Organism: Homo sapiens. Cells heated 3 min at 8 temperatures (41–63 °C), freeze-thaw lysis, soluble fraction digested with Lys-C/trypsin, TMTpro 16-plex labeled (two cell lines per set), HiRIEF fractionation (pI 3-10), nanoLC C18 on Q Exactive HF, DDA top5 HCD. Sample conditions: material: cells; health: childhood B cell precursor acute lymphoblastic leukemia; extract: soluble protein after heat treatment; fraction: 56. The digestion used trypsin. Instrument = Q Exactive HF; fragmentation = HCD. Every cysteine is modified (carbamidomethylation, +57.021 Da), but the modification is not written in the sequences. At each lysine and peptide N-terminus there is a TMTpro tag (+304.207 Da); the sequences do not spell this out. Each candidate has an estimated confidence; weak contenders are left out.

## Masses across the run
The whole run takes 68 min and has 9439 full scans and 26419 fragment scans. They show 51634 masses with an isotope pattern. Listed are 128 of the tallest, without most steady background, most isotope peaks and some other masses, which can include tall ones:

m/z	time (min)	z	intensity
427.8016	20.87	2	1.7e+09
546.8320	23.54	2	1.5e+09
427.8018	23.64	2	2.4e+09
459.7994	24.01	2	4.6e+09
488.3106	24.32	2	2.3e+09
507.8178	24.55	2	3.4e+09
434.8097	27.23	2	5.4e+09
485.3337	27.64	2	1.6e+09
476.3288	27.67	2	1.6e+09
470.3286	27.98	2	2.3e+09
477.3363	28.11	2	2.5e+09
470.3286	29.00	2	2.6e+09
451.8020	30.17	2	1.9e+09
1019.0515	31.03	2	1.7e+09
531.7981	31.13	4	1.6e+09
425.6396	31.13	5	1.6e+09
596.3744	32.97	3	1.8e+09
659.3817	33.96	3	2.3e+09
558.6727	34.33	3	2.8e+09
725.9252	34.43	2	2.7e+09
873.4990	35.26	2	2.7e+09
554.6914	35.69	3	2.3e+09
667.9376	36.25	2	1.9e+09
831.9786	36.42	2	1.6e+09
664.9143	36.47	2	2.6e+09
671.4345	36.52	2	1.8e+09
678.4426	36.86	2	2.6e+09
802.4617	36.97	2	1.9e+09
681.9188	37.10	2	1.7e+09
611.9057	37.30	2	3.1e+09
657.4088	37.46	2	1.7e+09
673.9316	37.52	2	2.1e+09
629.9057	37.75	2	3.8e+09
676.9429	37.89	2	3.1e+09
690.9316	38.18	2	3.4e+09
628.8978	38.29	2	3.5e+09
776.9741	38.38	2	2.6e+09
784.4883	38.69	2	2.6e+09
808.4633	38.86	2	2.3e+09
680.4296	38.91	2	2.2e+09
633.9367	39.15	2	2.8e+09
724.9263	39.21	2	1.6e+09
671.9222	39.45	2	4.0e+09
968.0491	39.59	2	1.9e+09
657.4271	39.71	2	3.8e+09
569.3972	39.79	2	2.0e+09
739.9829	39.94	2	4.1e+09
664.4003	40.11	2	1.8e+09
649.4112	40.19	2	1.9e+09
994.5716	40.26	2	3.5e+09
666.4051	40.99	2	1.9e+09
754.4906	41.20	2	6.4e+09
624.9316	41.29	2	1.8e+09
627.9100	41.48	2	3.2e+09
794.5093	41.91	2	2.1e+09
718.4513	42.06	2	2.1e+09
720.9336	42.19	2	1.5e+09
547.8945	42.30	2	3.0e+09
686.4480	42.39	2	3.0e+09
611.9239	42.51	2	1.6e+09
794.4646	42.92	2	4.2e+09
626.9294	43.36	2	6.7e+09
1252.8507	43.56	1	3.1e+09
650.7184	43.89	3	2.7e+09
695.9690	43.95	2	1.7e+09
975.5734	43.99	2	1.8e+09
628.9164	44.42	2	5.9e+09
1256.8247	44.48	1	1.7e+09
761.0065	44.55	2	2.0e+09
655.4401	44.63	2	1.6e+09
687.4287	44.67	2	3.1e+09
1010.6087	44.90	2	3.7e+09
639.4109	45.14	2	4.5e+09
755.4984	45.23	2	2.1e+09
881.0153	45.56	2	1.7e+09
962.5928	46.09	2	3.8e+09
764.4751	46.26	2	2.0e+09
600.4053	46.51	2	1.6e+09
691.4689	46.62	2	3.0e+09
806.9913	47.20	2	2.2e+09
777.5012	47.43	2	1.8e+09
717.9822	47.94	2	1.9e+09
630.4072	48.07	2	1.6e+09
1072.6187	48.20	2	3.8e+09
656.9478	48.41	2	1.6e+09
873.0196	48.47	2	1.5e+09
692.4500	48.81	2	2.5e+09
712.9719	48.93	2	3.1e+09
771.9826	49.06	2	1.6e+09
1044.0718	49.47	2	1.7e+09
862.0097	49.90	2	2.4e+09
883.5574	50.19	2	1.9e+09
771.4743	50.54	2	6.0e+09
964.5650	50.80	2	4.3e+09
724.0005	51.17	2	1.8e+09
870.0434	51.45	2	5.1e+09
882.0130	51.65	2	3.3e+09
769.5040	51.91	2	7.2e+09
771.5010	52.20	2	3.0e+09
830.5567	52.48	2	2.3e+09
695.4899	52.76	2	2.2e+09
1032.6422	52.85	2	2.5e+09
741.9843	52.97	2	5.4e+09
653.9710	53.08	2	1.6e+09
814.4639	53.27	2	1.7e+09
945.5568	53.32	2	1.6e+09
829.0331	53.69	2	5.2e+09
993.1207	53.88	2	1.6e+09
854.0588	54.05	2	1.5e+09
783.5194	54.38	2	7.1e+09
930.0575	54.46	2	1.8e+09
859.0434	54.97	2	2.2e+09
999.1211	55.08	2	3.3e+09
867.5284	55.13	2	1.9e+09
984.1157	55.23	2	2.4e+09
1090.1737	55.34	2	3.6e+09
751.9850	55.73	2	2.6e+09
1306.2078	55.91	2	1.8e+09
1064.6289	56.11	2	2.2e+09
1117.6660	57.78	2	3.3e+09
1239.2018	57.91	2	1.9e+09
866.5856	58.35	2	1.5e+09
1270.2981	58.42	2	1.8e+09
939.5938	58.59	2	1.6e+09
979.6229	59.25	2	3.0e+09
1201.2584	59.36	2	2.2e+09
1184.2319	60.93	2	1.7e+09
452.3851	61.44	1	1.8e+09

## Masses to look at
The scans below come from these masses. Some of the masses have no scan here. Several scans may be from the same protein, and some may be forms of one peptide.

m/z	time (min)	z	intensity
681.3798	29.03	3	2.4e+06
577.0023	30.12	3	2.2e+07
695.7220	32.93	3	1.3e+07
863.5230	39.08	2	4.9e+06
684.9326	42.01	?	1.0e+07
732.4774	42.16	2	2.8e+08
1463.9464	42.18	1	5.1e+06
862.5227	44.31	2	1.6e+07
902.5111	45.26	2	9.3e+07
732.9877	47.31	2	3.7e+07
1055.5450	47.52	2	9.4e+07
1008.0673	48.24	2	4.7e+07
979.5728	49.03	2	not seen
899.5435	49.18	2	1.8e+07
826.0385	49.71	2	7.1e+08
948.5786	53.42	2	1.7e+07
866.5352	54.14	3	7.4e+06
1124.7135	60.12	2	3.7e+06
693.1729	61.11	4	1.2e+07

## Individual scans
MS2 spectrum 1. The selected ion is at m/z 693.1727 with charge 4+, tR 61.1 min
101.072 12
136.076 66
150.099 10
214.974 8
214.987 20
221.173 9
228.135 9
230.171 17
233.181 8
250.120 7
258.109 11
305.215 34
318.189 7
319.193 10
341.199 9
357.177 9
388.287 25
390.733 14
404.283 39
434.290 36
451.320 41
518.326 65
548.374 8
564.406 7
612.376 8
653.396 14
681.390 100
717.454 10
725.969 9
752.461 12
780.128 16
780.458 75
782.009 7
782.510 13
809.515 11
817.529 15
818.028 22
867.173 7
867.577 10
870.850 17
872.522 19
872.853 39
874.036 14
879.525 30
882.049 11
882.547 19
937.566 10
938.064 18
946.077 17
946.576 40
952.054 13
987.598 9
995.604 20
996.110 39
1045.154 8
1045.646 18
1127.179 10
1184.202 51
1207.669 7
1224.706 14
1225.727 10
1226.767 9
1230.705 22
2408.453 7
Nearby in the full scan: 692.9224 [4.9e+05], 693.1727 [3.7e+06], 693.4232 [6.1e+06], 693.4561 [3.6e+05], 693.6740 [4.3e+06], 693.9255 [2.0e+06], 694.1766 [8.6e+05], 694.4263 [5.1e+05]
Peak assignments: 451.320 -> y1 +K, 867.577 -> y4 +IFR, 434.290 -> y4++, 782.009 -> y10++, 817.529 -> y11++ +A, 882.049 -> y12++ +E, 946.077 -> y13++ +Q, 995.604 -> y14++ +V, 1045.154 -> y15++ +V, 404.283 -> b1 +V, 518.326 -> b2 +N, 681.390 -> b3 +Y, 780.458 -> b4 +V, 879.525 -> b5 +V, 1207.669 -> b8 +QEA, 952.054 -> b14++, 937.566 -> y13-NH3++, 653.396 -> a3, 752.461 -> a4, 228.135 -> int(VQ), 258.109 -> int(QE), 357.177 -> int(VQE), 101.072 -> imm. Q, 136.076 -> imm. Y, 305.215 -> cleaved tag, 782.510 -> y10++ 13C, 818.028 -> y11++ 13C, 882.547 -> y12++ 13C, 938.064 -> y13-NH3++ 13C, 996.110 -> y14++ 13C
Candidate: VNYVVQEAIVVIRDIFRK 99%
From: AP-2 complex subunit beta (AP2B1, P63010)

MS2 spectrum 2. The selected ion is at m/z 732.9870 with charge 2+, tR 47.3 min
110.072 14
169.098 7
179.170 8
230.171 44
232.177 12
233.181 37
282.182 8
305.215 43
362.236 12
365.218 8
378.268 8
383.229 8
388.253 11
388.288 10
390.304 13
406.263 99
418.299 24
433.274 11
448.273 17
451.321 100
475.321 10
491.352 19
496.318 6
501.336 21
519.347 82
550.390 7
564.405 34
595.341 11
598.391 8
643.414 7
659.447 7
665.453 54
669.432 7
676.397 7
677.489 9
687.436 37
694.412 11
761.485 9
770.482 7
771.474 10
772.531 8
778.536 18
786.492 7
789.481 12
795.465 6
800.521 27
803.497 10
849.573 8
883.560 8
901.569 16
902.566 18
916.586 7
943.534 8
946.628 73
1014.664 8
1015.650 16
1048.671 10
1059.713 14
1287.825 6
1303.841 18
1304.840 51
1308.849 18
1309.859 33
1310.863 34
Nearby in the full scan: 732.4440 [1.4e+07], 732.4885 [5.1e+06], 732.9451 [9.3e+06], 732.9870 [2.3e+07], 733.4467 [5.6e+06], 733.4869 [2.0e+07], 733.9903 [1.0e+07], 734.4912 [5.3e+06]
Peak assignments: 451.321 -> y1 +K, 564.405 -> y2 +L, 665.453 -> y3 +T, 778.536 -> y4 +I, 849.573 -> y5 +A, 946.628 -> y6 +P, 1059.713 -> y7 +L, 406.263 -> b1 +T, 519.347 -> b2 +L, 687.436 -> b4 +PA, 800.521 -> b5 +I, 901.569 -> b6 +T, 501.336 -> b2-H2O, 598.391 -> b3-H2O, 669.432 -> b4-H2O, 883.560 -> b6-H2O, 378.268 -> a1, 491.352 -> a2, 772.531 -> a5, 169.098 -> int(PA), 282.182 -> int(LPA), 383.229 -> int(PAIT), 496.318 -> int(PAITL), 305.215 -> cleaved tag, 902.566 -> b6 13C
Candidate: TLPAITLK 99%
From: Cathepsin D (CTSD, P07339)

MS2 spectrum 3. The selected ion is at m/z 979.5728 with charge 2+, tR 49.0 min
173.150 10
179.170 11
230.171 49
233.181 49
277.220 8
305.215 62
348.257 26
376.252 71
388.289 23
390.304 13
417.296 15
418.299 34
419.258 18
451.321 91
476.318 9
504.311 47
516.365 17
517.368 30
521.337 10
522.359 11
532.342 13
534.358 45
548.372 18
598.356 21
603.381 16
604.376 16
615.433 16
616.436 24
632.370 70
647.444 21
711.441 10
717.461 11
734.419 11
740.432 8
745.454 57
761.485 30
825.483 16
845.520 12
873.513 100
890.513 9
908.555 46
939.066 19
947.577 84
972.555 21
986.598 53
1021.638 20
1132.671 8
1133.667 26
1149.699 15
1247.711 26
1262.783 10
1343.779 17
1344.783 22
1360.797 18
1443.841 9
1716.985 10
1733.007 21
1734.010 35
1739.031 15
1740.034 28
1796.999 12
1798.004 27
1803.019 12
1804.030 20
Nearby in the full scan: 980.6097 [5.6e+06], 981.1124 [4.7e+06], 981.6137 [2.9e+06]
Peak assignments: 451.321 -> y1 +K, 598.356 -> y2 +M(+15.99), 711.441 -> y3 +L, 825.483 -> y4 +N, 972.555 -> y5 +F, 376.252 -> b1 +A, 504.311 -> b2 +Q, 632.370 -> b3 +Q, 745.454 -> b4 +L, 873.513 -> b5 +Q, 986.598 -> b6 +I, 1133.667 -> b7 +F, 1247.711 -> b8 +N, 1360.797 -> b9 +L, 534.358 -> y2-CH4SO, 647.444 -> y3-CH4SO, 761.485 -> y4-CH4SO, 908.555 -> y5-CH4SO, 1021.638 -> y6-CH4SO, 1149.699 -> y7-CH4SO, 1262.783 -> y8-CH4SO, 348.257 -> a1, 476.318 -> a2, 604.376 -> a3, 717.461 -> a4, 845.520 -> a5, 947.577 -> prec-CH4SO++, 305.215 -> cleaved tag
Candidate: AQQLQIFNLM(+15.99)K 99%
From: Regulator of G-protein signaling 14 (RGS14, O43566)

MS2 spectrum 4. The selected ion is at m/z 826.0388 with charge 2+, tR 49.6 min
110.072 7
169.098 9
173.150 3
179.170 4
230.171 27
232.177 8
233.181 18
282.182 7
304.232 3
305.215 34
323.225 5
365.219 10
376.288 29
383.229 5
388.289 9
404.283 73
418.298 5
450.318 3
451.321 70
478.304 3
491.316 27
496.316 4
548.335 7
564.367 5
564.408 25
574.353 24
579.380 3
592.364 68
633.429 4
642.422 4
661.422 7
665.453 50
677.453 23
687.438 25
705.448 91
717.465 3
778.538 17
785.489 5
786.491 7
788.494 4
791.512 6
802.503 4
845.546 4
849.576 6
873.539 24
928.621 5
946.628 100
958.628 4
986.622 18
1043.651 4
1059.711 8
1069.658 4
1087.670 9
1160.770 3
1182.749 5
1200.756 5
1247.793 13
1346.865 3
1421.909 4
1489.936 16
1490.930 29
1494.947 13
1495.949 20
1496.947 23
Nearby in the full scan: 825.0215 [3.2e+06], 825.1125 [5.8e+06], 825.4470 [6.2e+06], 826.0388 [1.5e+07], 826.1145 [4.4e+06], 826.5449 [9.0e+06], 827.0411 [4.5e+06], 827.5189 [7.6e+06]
Against scan 2, the neutral mass is about 186.10 Da heavier. Shared peaks include that scan's y1, y2, y3, y4, y5, y6 and y7. Shifted by that mass: that scan's b1 to 592.364 (b3 here), b2 to 705.448 (b4 here), b4 to 873.539 (b6 here), b5 to 986.622 (b7 here), b6 to 1087.670 (b8 here).
Peak assignments: 451.321 -> y1 +K, 564.408 -> y2 +L, 665.453 -> y3 +T, 778.538 -> y4 +I, 849.576 -> y5 +A, 946.628 -> y6 +P, 1059.711 -> y7 +L, 1160.770 -> y8 +T, 1247.793 -> y9 +S, 404.283 -> b1 +V, 491.316 -> b2 +S, 592.364 -> b3 +T, 705.448 -> b4 +L, 802.503 -> b5 +P, 873.539 -> b6 +A, 986.622 -> b7 +I, 1087.670 -> b8 +T, 1200.756 -> b9 +L, 928.621 -> y6-H2O, 574.353 -> b3-H2O, 687.438 -> b4-H2O, 1069.658 -> b8-H2O, 1182.749 -> b9-H2O, 376.288 -> a1, 564.367 -> a3, 677.453 -> a4, 845.546 -> a6, 958.628 -> a7, 169.098 -> int(PA), 282.182 -> int(LPA), 383.229 -> int(TLPA), 496.316 -> int(PAITL), 305.215 -> cleaved tag
Candidate: VSTLPAITLK 99%
From: Cathepsin D (CTSD, P07339)

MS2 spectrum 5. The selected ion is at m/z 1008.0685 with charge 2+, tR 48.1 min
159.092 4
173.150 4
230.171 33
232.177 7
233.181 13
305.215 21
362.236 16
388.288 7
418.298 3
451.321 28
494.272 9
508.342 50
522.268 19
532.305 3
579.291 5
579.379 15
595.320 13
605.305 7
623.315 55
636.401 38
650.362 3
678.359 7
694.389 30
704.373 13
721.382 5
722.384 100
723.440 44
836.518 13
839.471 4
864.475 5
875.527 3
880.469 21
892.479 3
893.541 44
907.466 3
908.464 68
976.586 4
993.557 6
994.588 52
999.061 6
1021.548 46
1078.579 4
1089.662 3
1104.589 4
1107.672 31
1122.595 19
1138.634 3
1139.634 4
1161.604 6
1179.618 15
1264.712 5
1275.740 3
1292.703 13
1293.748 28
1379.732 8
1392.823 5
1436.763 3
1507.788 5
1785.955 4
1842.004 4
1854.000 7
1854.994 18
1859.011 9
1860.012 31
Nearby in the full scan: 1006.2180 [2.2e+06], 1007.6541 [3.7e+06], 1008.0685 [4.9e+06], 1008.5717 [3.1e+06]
Peak assignments: 451.321 -> y1 +K, 508.342 -> y2 +G, 579.379 -> y3 +A, 636.401 -> y4 +G, 723.440 -> y5 +S, 836.518 -> y6 +L, 893.541 -> y7 +G, 994.588 -> y8 +T, 1107.672 -> y9 +L, 1293.748 -> y10 +W, 1392.823 -> y11 +V, 362.236 -> b1 +G, 522.268 -> b2 +C, 623.315 -> b3 +T, 722.384 -> b4 +V, 908.464 -> b5 +W, 1021.548 -> b6 +L, 1122.595 -> b7 +T, 1179.618 -> b8 +G, 1292.703 -> b9 +L, 1379.732 -> b10 +S, 1436.763 -> b11 +G, 1507.788 -> b12 +A, 875.527 -> y7-H2O, 976.586 -> y8-H2O, 1089.662 -> y9-H2O, 1275.740 -> y10-H2O, 605.305 -> b3-H2O, 704.373 -> b4-H2O, 1104.589 -> b7-H2O, 1161.604 -> b8-H2O, 494.272 -> a2, 595.320 -> a3, 694.389 -> a4, 880.469 -> a5, 993.557 -> a6, 1264.712 -> a9, 999.061 -> prec-H2O++, 159.092 -> imm. W, 305.215 -> cleaved tag
Candidate: GCTVWLTGLSGAGK 99%
From: Bifunctional 3'-phosphoadenosine 5'-phosphosulfate synthase 1 (PAPSS1, O43252) (or a close relative)

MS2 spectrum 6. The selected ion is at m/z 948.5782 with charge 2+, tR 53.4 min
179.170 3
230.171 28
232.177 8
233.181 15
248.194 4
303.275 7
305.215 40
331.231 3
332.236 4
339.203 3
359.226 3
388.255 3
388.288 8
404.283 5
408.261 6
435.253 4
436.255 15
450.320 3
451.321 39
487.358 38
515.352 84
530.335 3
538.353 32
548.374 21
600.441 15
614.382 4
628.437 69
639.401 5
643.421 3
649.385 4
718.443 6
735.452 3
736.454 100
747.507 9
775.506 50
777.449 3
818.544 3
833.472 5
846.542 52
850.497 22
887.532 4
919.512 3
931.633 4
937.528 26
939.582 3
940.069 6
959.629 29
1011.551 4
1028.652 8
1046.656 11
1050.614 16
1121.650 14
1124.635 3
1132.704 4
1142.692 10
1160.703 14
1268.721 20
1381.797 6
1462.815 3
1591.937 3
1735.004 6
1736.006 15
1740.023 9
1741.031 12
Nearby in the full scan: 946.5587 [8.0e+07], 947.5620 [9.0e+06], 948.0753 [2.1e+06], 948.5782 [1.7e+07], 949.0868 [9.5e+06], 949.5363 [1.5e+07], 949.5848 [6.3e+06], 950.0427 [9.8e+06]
Peak assignments: 451.321 -> y1 +K, 538.353 -> y2 +S, 639.401 -> y3 +T, 736.454 -> y4 +P, 850.497 -> y5 +N, 937.528 -> y6 +S, 1050.614 -> y7 +L, 1121.650 -> y8 +A, 1268.721 -> y9 +F, 1381.797 -> y10 +I, 515.352 -> b2 +PI, 628.437 -> b3 +I, 775.506 -> b4 +F, 846.542 -> b5 +A, 959.629 -> b6 +L, 1046.656 -> b7 +S, 1160.703 -> b8 +N, 718.443 -> y4-H2O, 833.472 -> y5-NH3, 919.512 -> y6-H2O, 1028.652 -> b7-H2O, 1142.692 -> b8-H2O, 487.358 -> a2, 600.441 -> a3, 747.507 -> a4, 818.544 -> a5, 931.633 -> a6, 1132.704 -> a8, 940.069 -> prec-NH3++, 305.215 -> cleaved tag
Candidate: PIIFALSNPTSK 99%
From: NADP-dependent malic enzyme, mitochondrial (ME3, Q16798) (or a close relative)

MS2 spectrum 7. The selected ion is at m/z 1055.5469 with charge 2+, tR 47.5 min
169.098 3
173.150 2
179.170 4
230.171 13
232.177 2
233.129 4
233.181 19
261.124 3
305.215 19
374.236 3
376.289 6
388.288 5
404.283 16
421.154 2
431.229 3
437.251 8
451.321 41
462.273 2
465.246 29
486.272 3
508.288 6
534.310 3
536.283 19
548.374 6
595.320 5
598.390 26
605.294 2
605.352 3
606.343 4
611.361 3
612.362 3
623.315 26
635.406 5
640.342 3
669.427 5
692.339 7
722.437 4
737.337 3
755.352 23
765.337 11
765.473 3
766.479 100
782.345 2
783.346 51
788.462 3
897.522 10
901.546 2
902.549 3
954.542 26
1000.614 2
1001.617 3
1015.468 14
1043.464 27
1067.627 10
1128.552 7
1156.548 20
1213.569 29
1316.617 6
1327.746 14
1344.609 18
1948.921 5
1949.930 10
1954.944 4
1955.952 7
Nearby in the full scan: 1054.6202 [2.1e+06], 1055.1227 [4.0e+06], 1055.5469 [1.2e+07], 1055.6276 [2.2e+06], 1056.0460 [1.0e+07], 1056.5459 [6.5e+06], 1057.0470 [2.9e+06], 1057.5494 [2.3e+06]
Peak assignments: 451.321 -> y1 +K, 598.390 -> y2 +F, 669.427 -> y3 +A, 766.479 -> y4 +P, 897.522 -> y5 +M, 954.542 -> y6 +G, 1067.627 -> y7 +L, 1327.746 -> y9 +PY, 465.246 -> b1 +C, 536.283 -> b2 +A, 623.315 -> b3 +S, 783.346 -> b4 +C, 1043.464 -> b6 +PY, 1156.548 -> b7 +L, 1213.569 -> b8 +G, 1344.609 -> b9 +M, 765.337 -> b4-H2O, 437.251 -> a1, 508.288 -> a2, 595.320 -> a3, 755.352 -> a4, 1015.468 -> a6, 1128.552 -> a7, 1316.617 -> a9, 169.098 -> int(PA), 233.129 -> int(PY-CO), 261.124 -> int(PY), 421.154 -> int(CPY), 431.229 -> int(PYLG), 305.215 -> cleaved tag
Candidate: CASCPYLGMPAFK 99%
From: Anamorsin (CIAPIN1, Q6FI81)

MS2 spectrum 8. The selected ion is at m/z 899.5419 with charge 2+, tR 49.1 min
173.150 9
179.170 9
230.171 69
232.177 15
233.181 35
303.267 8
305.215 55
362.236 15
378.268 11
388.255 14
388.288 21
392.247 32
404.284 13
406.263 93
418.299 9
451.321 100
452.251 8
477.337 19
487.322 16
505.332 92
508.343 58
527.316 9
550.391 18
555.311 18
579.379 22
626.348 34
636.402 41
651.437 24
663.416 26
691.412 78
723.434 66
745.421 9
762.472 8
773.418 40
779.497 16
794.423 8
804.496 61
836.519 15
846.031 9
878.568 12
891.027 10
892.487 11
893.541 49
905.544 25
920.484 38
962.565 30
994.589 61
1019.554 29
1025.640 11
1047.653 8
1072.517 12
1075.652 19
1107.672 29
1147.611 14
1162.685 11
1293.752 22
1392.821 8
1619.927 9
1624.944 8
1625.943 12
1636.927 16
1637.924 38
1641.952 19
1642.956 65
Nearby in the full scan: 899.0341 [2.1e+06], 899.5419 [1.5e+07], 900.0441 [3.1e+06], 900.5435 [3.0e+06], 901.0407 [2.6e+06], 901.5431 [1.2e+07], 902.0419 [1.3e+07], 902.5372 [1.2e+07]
Against scan 5, this peptide measures about 217.05 Da lighter. The peaks in common include that scan's y4, y5, y6, y7, y8, y9, y10 and y11. Moved by the same mass: scan 5's b3 to 406.263 (b1 here), b4 to 505.332 (b2 here), b5 to 691.412 (b3 here), b6 to 804.496 (b4 here), b7 to 905.544 (b5 here).
Peak assignments: 451.321 -> y1 +K, 508.343 -> y2 +G, 579.379 -> y3 +A, 636.402 -> y4 +G, 723.434 -> y5 +S, 836.519 -> y6 +L, 893.541 -> y7 +G, 994.589 -> y8 +T, 1107.672 -> y9 +L, 1293.752 -> y10 +W, 1392.821 -> y11 +V, 406.263 -> b1 +T, 505.332 -> b2 +V, 691.412 -> b3 +W, 804.496 -> b4 +L, 905.544 -> b5 +T, 962.565 -> b6 +G, 1075.652 -> b7 +L, 1162.685 -> b8 +S, 487.322 -> b2-H2O, 378.268 -> a1, 477.337 -> a2, 663.416 -> a3, 1047.653 -> a7, 891.027 -> prec-NH3++, 305.215 -> cleaved tag
Candidate: TVWLTGLSGAGK 99%
From: Bifunctional 3'-phosphoadenosine 5'-phosphosulfate synthase 1 (PAPSS1, O43252) (or a close relative)

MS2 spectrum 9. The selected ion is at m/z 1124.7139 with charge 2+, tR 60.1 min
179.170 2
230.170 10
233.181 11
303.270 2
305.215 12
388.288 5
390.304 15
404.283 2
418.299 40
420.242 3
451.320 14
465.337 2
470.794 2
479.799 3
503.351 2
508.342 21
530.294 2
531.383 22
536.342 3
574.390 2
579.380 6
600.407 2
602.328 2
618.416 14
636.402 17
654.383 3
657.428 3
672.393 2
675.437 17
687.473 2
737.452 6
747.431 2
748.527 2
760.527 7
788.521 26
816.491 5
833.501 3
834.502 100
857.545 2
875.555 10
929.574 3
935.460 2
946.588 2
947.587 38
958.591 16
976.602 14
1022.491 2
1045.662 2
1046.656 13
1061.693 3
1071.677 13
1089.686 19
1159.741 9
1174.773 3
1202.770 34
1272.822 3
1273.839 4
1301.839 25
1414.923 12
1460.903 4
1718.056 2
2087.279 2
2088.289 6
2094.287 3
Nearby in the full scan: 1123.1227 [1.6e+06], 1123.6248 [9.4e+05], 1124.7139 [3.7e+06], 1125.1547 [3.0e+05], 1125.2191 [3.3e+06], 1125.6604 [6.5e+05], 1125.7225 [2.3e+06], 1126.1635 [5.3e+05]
Peak assignments: 451.320 -> y1 +K, 508.342 -> y2 +G, 579.380 -> y3 +A, 636.402 -> y4 +G, 737.452 -> y5 +T, 834.502 -> y6 +P, 947.587 -> y7 +L, 1046.656 -> y8 +V, 1159.741 -> y9 +L, 1272.822 -> y10 +L, 1460.903 -> y12 +ST, 1718.056 -> y15 +SGI, 418.299 -> b1 +I, 531.383 -> b2 +L, 618.416 -> b3 +S, 675.437 -> b4 +G, 788.521 -> b5 +I, 875.555 -> b6 +S, 976.602 -> b7 +T, 1089.686 -> b8 +L, 1202.770 -> b9 +L, 1301.839 -> b10 +V, 1414.923 -> b11 +L, 816.491 -> y6-H2O, 929.574 -> y7-H2O, 600.407 -> b3-H2O, 657.428 -> b4-H2O, 857.545 -> b6-H2O, 958.591 -> b7-H2O, 1071.677 -> b8-H2O, 390.304 -> a1, 760.527 -> a5, 1061.693 -> a8, 1174.773 -> a9, 1273.839 -> a10, 305.215 -> cleaved tag
Candidate: ILSGISTLLVLPTGAGK 99%
From: ATP-dependent DNA helicase Q4 (RECQL4, O94761)

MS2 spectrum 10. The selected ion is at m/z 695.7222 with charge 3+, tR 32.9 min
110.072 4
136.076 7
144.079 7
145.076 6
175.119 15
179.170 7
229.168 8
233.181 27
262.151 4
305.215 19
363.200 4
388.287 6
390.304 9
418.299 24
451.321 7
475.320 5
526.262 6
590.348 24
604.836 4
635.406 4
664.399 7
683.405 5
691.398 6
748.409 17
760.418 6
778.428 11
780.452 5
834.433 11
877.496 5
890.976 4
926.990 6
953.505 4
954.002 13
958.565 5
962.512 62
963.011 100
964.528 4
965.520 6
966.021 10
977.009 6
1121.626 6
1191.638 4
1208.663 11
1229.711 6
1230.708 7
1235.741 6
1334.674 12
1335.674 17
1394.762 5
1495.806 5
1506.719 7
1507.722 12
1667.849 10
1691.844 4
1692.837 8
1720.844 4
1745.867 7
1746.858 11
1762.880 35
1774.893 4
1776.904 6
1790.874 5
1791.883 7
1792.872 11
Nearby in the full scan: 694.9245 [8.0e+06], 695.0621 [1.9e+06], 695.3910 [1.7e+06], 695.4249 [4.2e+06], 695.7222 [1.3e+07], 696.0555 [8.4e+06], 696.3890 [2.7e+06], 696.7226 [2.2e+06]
Peak assignments: 175.119 -> y1 +R, 262.151 -> y2 +S, 363.200 -> y3 +T, 526.262 -> y4 +Y, 958.565 -> y5 +K, 1121.626 -> y6 +Y, 1208.663 -> y7 +S, 604.836 -> y7++, 1394.762 -> y9 +SV, 1495.806 -> y10 +T, 748.409 -> y10++, 1667.849 -> y12 +GD, 834.433 -> y12++, 418.299 -> b1 +I, 475.320 -> b2 +G, 590.348 -> b3 +D, 691.398 -> b4 +T, 778.428 -> b5 +S, 877.496 -> b6 +V, 964.528 -> b7 +S, 780.452 -> b9++ +YK, 1191.638 -> y7-NH3, 760.418 -> b5-H2O, 390.304 -> a1, 683.405 -> int(SYK), 136.076 -> imm. Y, 305.215 -> cleaved tag
Candidate: IGDTSVSYKYTSR 99%
From: Lamin-B1 (LMNB1, P20700)

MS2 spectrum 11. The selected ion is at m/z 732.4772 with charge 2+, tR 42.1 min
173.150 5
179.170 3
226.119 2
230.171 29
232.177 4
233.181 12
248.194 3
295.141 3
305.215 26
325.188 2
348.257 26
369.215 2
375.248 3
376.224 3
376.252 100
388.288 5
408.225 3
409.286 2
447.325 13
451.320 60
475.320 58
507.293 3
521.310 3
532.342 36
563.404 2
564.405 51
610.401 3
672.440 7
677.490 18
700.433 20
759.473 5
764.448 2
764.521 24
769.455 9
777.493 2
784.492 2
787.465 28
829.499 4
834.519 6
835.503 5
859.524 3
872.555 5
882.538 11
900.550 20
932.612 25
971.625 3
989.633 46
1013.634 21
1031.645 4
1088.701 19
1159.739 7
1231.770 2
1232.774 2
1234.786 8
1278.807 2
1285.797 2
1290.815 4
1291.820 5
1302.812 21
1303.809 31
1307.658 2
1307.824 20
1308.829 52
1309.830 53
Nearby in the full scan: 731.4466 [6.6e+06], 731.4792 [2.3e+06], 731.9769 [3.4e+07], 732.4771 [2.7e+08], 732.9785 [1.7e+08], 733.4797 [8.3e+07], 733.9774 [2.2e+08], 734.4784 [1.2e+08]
Peak assignments: 451.320 -> y1 +K, 564.405 -> y2 +L, 677.490 -> y3 +I, 764.521 -> y4 +S, 932.612 -> y6 +PA, 989.633 -> y7 +G, 1088.701 -> y8 +V, 376.252 -> b1 +A, 475.320 -> b2 +V, 532.342 -> b3 +G, 700.433 -> b5 +PA, 787.465 -> b6 +S, 900.550 -> b7 +I, 1013.634 -> b8 +L, 971.625 -> y7-H2O, 769.455 -> b6-H2O, 882.538 -> b7-H2O, 348.257 -> a1, 447.325 -> a2, 672.440 -> a5, 759.473 -> a6, 872.555 -> a7, 226.119 -> int(GPA), 325.188 -> int(VGPA), 369.215 -> int(PASI), 305.215 -> cleaved tag
Candidate: AVGPASILK 99%
From: Zinc finger Ran-binding domain-containing protein 2 (ZRANB2, O95218)

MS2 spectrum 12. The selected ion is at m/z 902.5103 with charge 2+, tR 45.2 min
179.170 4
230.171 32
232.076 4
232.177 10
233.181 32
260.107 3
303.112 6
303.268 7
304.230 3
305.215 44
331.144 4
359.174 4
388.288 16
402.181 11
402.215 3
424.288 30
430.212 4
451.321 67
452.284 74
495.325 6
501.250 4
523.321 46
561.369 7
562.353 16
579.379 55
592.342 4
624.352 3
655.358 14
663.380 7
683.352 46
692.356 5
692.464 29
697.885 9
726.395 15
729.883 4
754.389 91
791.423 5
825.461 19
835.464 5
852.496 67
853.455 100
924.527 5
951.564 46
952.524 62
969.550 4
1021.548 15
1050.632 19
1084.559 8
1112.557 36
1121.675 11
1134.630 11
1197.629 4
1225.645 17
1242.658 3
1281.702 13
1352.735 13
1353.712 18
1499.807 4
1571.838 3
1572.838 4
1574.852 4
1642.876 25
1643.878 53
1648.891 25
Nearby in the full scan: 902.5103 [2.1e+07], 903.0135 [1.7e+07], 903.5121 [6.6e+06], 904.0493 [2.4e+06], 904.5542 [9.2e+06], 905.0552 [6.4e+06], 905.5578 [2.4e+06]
Peak assignments: 451.321 -> y1 +K, 579.379 -> y2 +Q, 692.464 -> y3 +I, 852.496 -> y4 +C, 951.564 -> y5 +V, 1050.632 -> y6 +V, 1121.675 -> y7 +A, 1281.702 -> y8 +C, 1352.735 -> y9 +A, 452.284 -> b1 +F, 523.321 -> b2 +A, 683.352 -> b3 +C, 754.389 -> b4 +A, 853.455 -> b5 +V, 952.524 -> b6 +V, 1112.557 -> b7 +C, 1225.645 -> b8 +I, 1353.712 -> b9 +Q, 561.369 -> y2-H2O, 562.353 -> y2-NH3, 835.464 -> y4-NH3, 424.288 -> a1, 495.325 -> a2, 655.358 -> a3, 726.395 -> a4, 825.461 -> a5, 924.527 -> a6, 1084.559 -> a7, 232.076 -> int(AC), 260.107 -> int(VC), 303.112 -> int(ACA), 331.144 -> int(CAV), 359.174 -> int(VVC), 402.181 -> int(CIQ), 430.212 -> int(CAVV), 501.250 -> int(VCIQ), 305.215 -> cleaved tag
Candidate: FACAVVCIQK 99%
From: ATP-binding cassette sub-family E member 1 (ABCE1, P61221)

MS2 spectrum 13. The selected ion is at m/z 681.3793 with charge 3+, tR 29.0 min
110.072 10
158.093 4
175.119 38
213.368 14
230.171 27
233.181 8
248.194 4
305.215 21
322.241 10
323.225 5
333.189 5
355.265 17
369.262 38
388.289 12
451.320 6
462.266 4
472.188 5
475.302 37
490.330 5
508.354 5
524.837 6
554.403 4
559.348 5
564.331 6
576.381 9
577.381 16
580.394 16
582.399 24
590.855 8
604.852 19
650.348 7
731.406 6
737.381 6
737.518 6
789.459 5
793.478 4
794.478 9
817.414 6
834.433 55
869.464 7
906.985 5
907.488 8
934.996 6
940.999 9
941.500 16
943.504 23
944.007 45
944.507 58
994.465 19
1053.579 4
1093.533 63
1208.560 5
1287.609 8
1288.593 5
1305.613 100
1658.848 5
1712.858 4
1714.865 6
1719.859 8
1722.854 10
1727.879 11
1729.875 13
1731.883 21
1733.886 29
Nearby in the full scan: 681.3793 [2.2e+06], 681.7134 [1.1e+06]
Peak assignments: 175.119 -> y1 +R, 462.266 -> y4 +SSL, 650.348 -> y6 +ST, 737.381 -> y7 +S, 834.433 -> y8 +P, 994.465 -> y9 +C, 1093.533 -> y10 +V, 1208.560 -> y11 +D, 1305.613 -> y12 +P, 737.518 -> b1 +K, 369.262 -> b1++, 475.302 -> b3++ +PD, 524.837 -> b4++ +V, 604.852 -> b5++ +C, 158.093 -> y1-NH3, 817.414 -> y8-NH3, 1287.609 -> y12-H2O, 1288.593 -> y12-NH3, 731.406 -> b8-H2O++, 472.188 -> int(PDVC), 305.215 -> cleaved tag
Candidate: KPDVCPSSTSSLR 99%
From: Gamma-interferon-inducible lysosomal thiol reductase (IFI30, P13284)

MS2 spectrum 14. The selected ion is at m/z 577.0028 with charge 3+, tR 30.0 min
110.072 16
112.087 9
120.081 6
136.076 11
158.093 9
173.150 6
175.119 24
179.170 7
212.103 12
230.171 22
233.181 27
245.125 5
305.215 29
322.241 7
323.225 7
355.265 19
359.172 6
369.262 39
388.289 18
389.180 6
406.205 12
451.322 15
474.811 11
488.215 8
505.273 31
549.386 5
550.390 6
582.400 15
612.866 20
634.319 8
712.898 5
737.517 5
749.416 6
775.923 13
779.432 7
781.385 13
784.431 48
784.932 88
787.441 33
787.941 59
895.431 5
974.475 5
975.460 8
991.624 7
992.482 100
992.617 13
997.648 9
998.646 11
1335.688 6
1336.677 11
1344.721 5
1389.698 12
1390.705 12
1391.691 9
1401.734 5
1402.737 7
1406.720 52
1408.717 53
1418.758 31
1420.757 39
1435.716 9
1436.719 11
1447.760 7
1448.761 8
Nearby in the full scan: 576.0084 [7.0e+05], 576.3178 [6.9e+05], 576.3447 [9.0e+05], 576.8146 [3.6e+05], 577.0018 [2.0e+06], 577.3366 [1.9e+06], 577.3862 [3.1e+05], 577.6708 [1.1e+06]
Peak assignments: 175.119 -> y1 +R, 406.205 -> y4 +GSS, 505.273 -> y5 +V, 634.319 -> y6 +E, 781.385 -> y7 +F, 895.431 -> y8 +N, 992.482 -> y9 +P, 737.517 -> b1 +K, 369.262 -> b1++, 474.811 -> b3++ +PN, 612.866 -> b5++ +FE, 158.093 -> y1-NH3, 245.125 -> y2-NH3, 389.180 -> y4-NH3, 974.475 -> y9-H2O, 975.460 -> y9-NH3, 359.172 -> int(PNF), 488.215 -> int(PNFE), 112.087 -> imm. R-NH3, 120.081 -> imm. F, 305.215 -> cleaved tag
Candidate: KPNFEVGSSR 99%
From: Anamorsin (CIAPIN1, Q6FI81)

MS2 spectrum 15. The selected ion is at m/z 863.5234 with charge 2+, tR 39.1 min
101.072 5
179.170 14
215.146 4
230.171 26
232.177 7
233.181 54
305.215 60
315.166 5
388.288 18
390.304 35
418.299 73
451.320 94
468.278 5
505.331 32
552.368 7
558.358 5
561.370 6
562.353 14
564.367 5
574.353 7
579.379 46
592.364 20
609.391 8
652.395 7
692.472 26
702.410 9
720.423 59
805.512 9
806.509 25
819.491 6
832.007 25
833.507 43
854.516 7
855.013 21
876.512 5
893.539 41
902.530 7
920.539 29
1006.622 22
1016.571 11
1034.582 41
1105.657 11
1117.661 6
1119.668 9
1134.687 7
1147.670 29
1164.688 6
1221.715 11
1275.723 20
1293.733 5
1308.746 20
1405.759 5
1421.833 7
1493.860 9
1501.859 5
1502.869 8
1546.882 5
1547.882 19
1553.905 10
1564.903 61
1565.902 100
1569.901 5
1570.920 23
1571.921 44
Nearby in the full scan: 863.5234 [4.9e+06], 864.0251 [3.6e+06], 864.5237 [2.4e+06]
Peak assignments: 451.320 -> y1 +K, 579.379 -> y2 +Q, 806.509 -> y4 +NL, 893.539 -> y5 +S, 1006.622 -> y6 +L, 1134.687 -> y7 +Q, 1221.715 -> y8 +S, 1308.746 -> y9 +S, 418.299 -> b1 +L, 505.331 -> b2 +S, 592.364 -> b3 +S, 720.423 -> b4 +Q, 833.507 -> b5 +L, 920.539 -> b6 +S, 1034.582 -> b7 +N, 1147.670 -> b8 +L, 1275.723 -> b9 +Q, 561.370 -> y2-H2O, 562.353 -> y2-NH3, 876.512 -> y5-NH3, 1117.661 -> y7-NH3, 574.353 -> b3-H2O, 702.410 -> b4-H2O, 902.530 -> b6-H2O, 1016.571 -> b7-H2O, 390.304 -> a1, 564.367 -> a3, 805.512 -> a5, 1119.668 -> a8, 854.516 -> prec-H2O++, 855.013 -> prec-NH3++, 315.166 -> int(LSN), 101.072 -> imm. Q, 305.215 -> cleaved tag
Candidate: LSSQLSNLQK 99%
From: Lamin-B1 (LMNB1, P20700)

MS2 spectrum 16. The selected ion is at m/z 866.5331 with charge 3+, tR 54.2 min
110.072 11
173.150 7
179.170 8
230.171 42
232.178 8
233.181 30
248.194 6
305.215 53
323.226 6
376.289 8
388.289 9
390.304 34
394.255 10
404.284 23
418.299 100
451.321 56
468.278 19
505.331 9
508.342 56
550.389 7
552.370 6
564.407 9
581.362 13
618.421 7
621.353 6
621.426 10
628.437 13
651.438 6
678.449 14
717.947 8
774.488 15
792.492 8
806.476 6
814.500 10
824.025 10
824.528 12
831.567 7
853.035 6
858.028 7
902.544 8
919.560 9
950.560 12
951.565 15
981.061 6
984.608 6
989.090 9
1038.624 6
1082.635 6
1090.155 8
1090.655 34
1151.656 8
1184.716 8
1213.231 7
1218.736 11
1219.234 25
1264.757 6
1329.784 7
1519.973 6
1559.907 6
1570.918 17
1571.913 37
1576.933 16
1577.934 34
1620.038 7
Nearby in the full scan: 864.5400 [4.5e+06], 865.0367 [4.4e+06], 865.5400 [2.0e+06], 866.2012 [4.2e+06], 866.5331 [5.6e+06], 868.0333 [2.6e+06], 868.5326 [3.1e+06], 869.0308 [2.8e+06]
Peak assignments: 451.321 -> y1 +K, 508.342 -> y2 +G, 621.426 -> y3 +I, 678.449 -> y4 +G, 792.492 -> y5 +N, 950.560 -> y7 +GT, 418.299 -> b1 +L, 628.437 -> b3 +PI, 390.304 -> a1, 305.215 -> cleaved tag, 951.565 -> y7 13C
Candidate: LPIPRPGEVLGLVGTNGIGK picked at isotope +2 90%
From: ATP-binding cassette sub-family E member 1 (ABCE1, P61221)

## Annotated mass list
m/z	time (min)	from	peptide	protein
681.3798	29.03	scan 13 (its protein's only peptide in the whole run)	KPDVCPSSTSSLR	IFI30 (rests on one peptide)
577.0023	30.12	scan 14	KPNFEVGSSR	CIAPIN1
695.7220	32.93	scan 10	IGDTSVSYKYTSR	LMNB1
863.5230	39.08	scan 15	LSSQLSNLQK	LMNB1
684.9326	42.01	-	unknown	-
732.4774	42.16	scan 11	AVGPASILK	ZRANB2
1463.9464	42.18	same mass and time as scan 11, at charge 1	AVGPASILK	ZRANB2
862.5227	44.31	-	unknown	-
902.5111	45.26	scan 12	FACAVVCIQK	ABCE1
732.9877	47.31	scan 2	TLPAITLK	CTSD
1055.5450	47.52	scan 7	CASCPYLGMPAFK	CIAPIN1
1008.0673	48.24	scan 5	GCTVWLTGLSGAGK	PAPSS1 (or a close relative)
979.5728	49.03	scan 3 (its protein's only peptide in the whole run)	AQQLQIFNLM(+15.99)K	RGS14 (rests on one peptide)
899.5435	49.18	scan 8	TVWLTGLSGAGK	PAPSS1 (or a close relative)
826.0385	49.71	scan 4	VSTLPAITLK	CTSD
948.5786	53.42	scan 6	PIIFALSNPTSK	ME3 (or a close relative)
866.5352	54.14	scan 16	LPIPRPGEVLGLVGTNGIGK picked at isotope +2	ABCE1
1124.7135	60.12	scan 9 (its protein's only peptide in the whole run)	ILSGISTLLVLPTGAGK	RECQL4 (rests on one peptide)
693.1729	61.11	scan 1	VNYVVQEAIVVIRDIFRK	AP2B1

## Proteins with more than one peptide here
- Scans 2 and 4: 2 peptides of Cathepsin D (CTSD, P07339). These scans cover residues 332-341 of its 412 residues.
- Scans 5 and 8: 2 peptides of Bifunctional 3'-phosphoadenosine 5'-phosphosulfate synthase 1 (PAPSS1, O43252). These scans cover residues 52-65 of its 624 residues. Each could also come from a close relative.
- Scans 7 and 14: 2 peptides of Anamorsin (CIAPIN1, Q6FI81). These scans cover residues 163-172 and 285-297 of its 312 residues.
- Scans 10 and 15: 2 peptides of Lamin-B1 (LMNB1, P20700). These scans cover residues 303-312 and 475-487 of its 586 residues.
- Scans 12 and 16: 2 peptides of ATP-binding cassette sub-family E member 1 (ABCE1, P61221). These scans cover residues 97-116 and 225-234 of its 599 residues.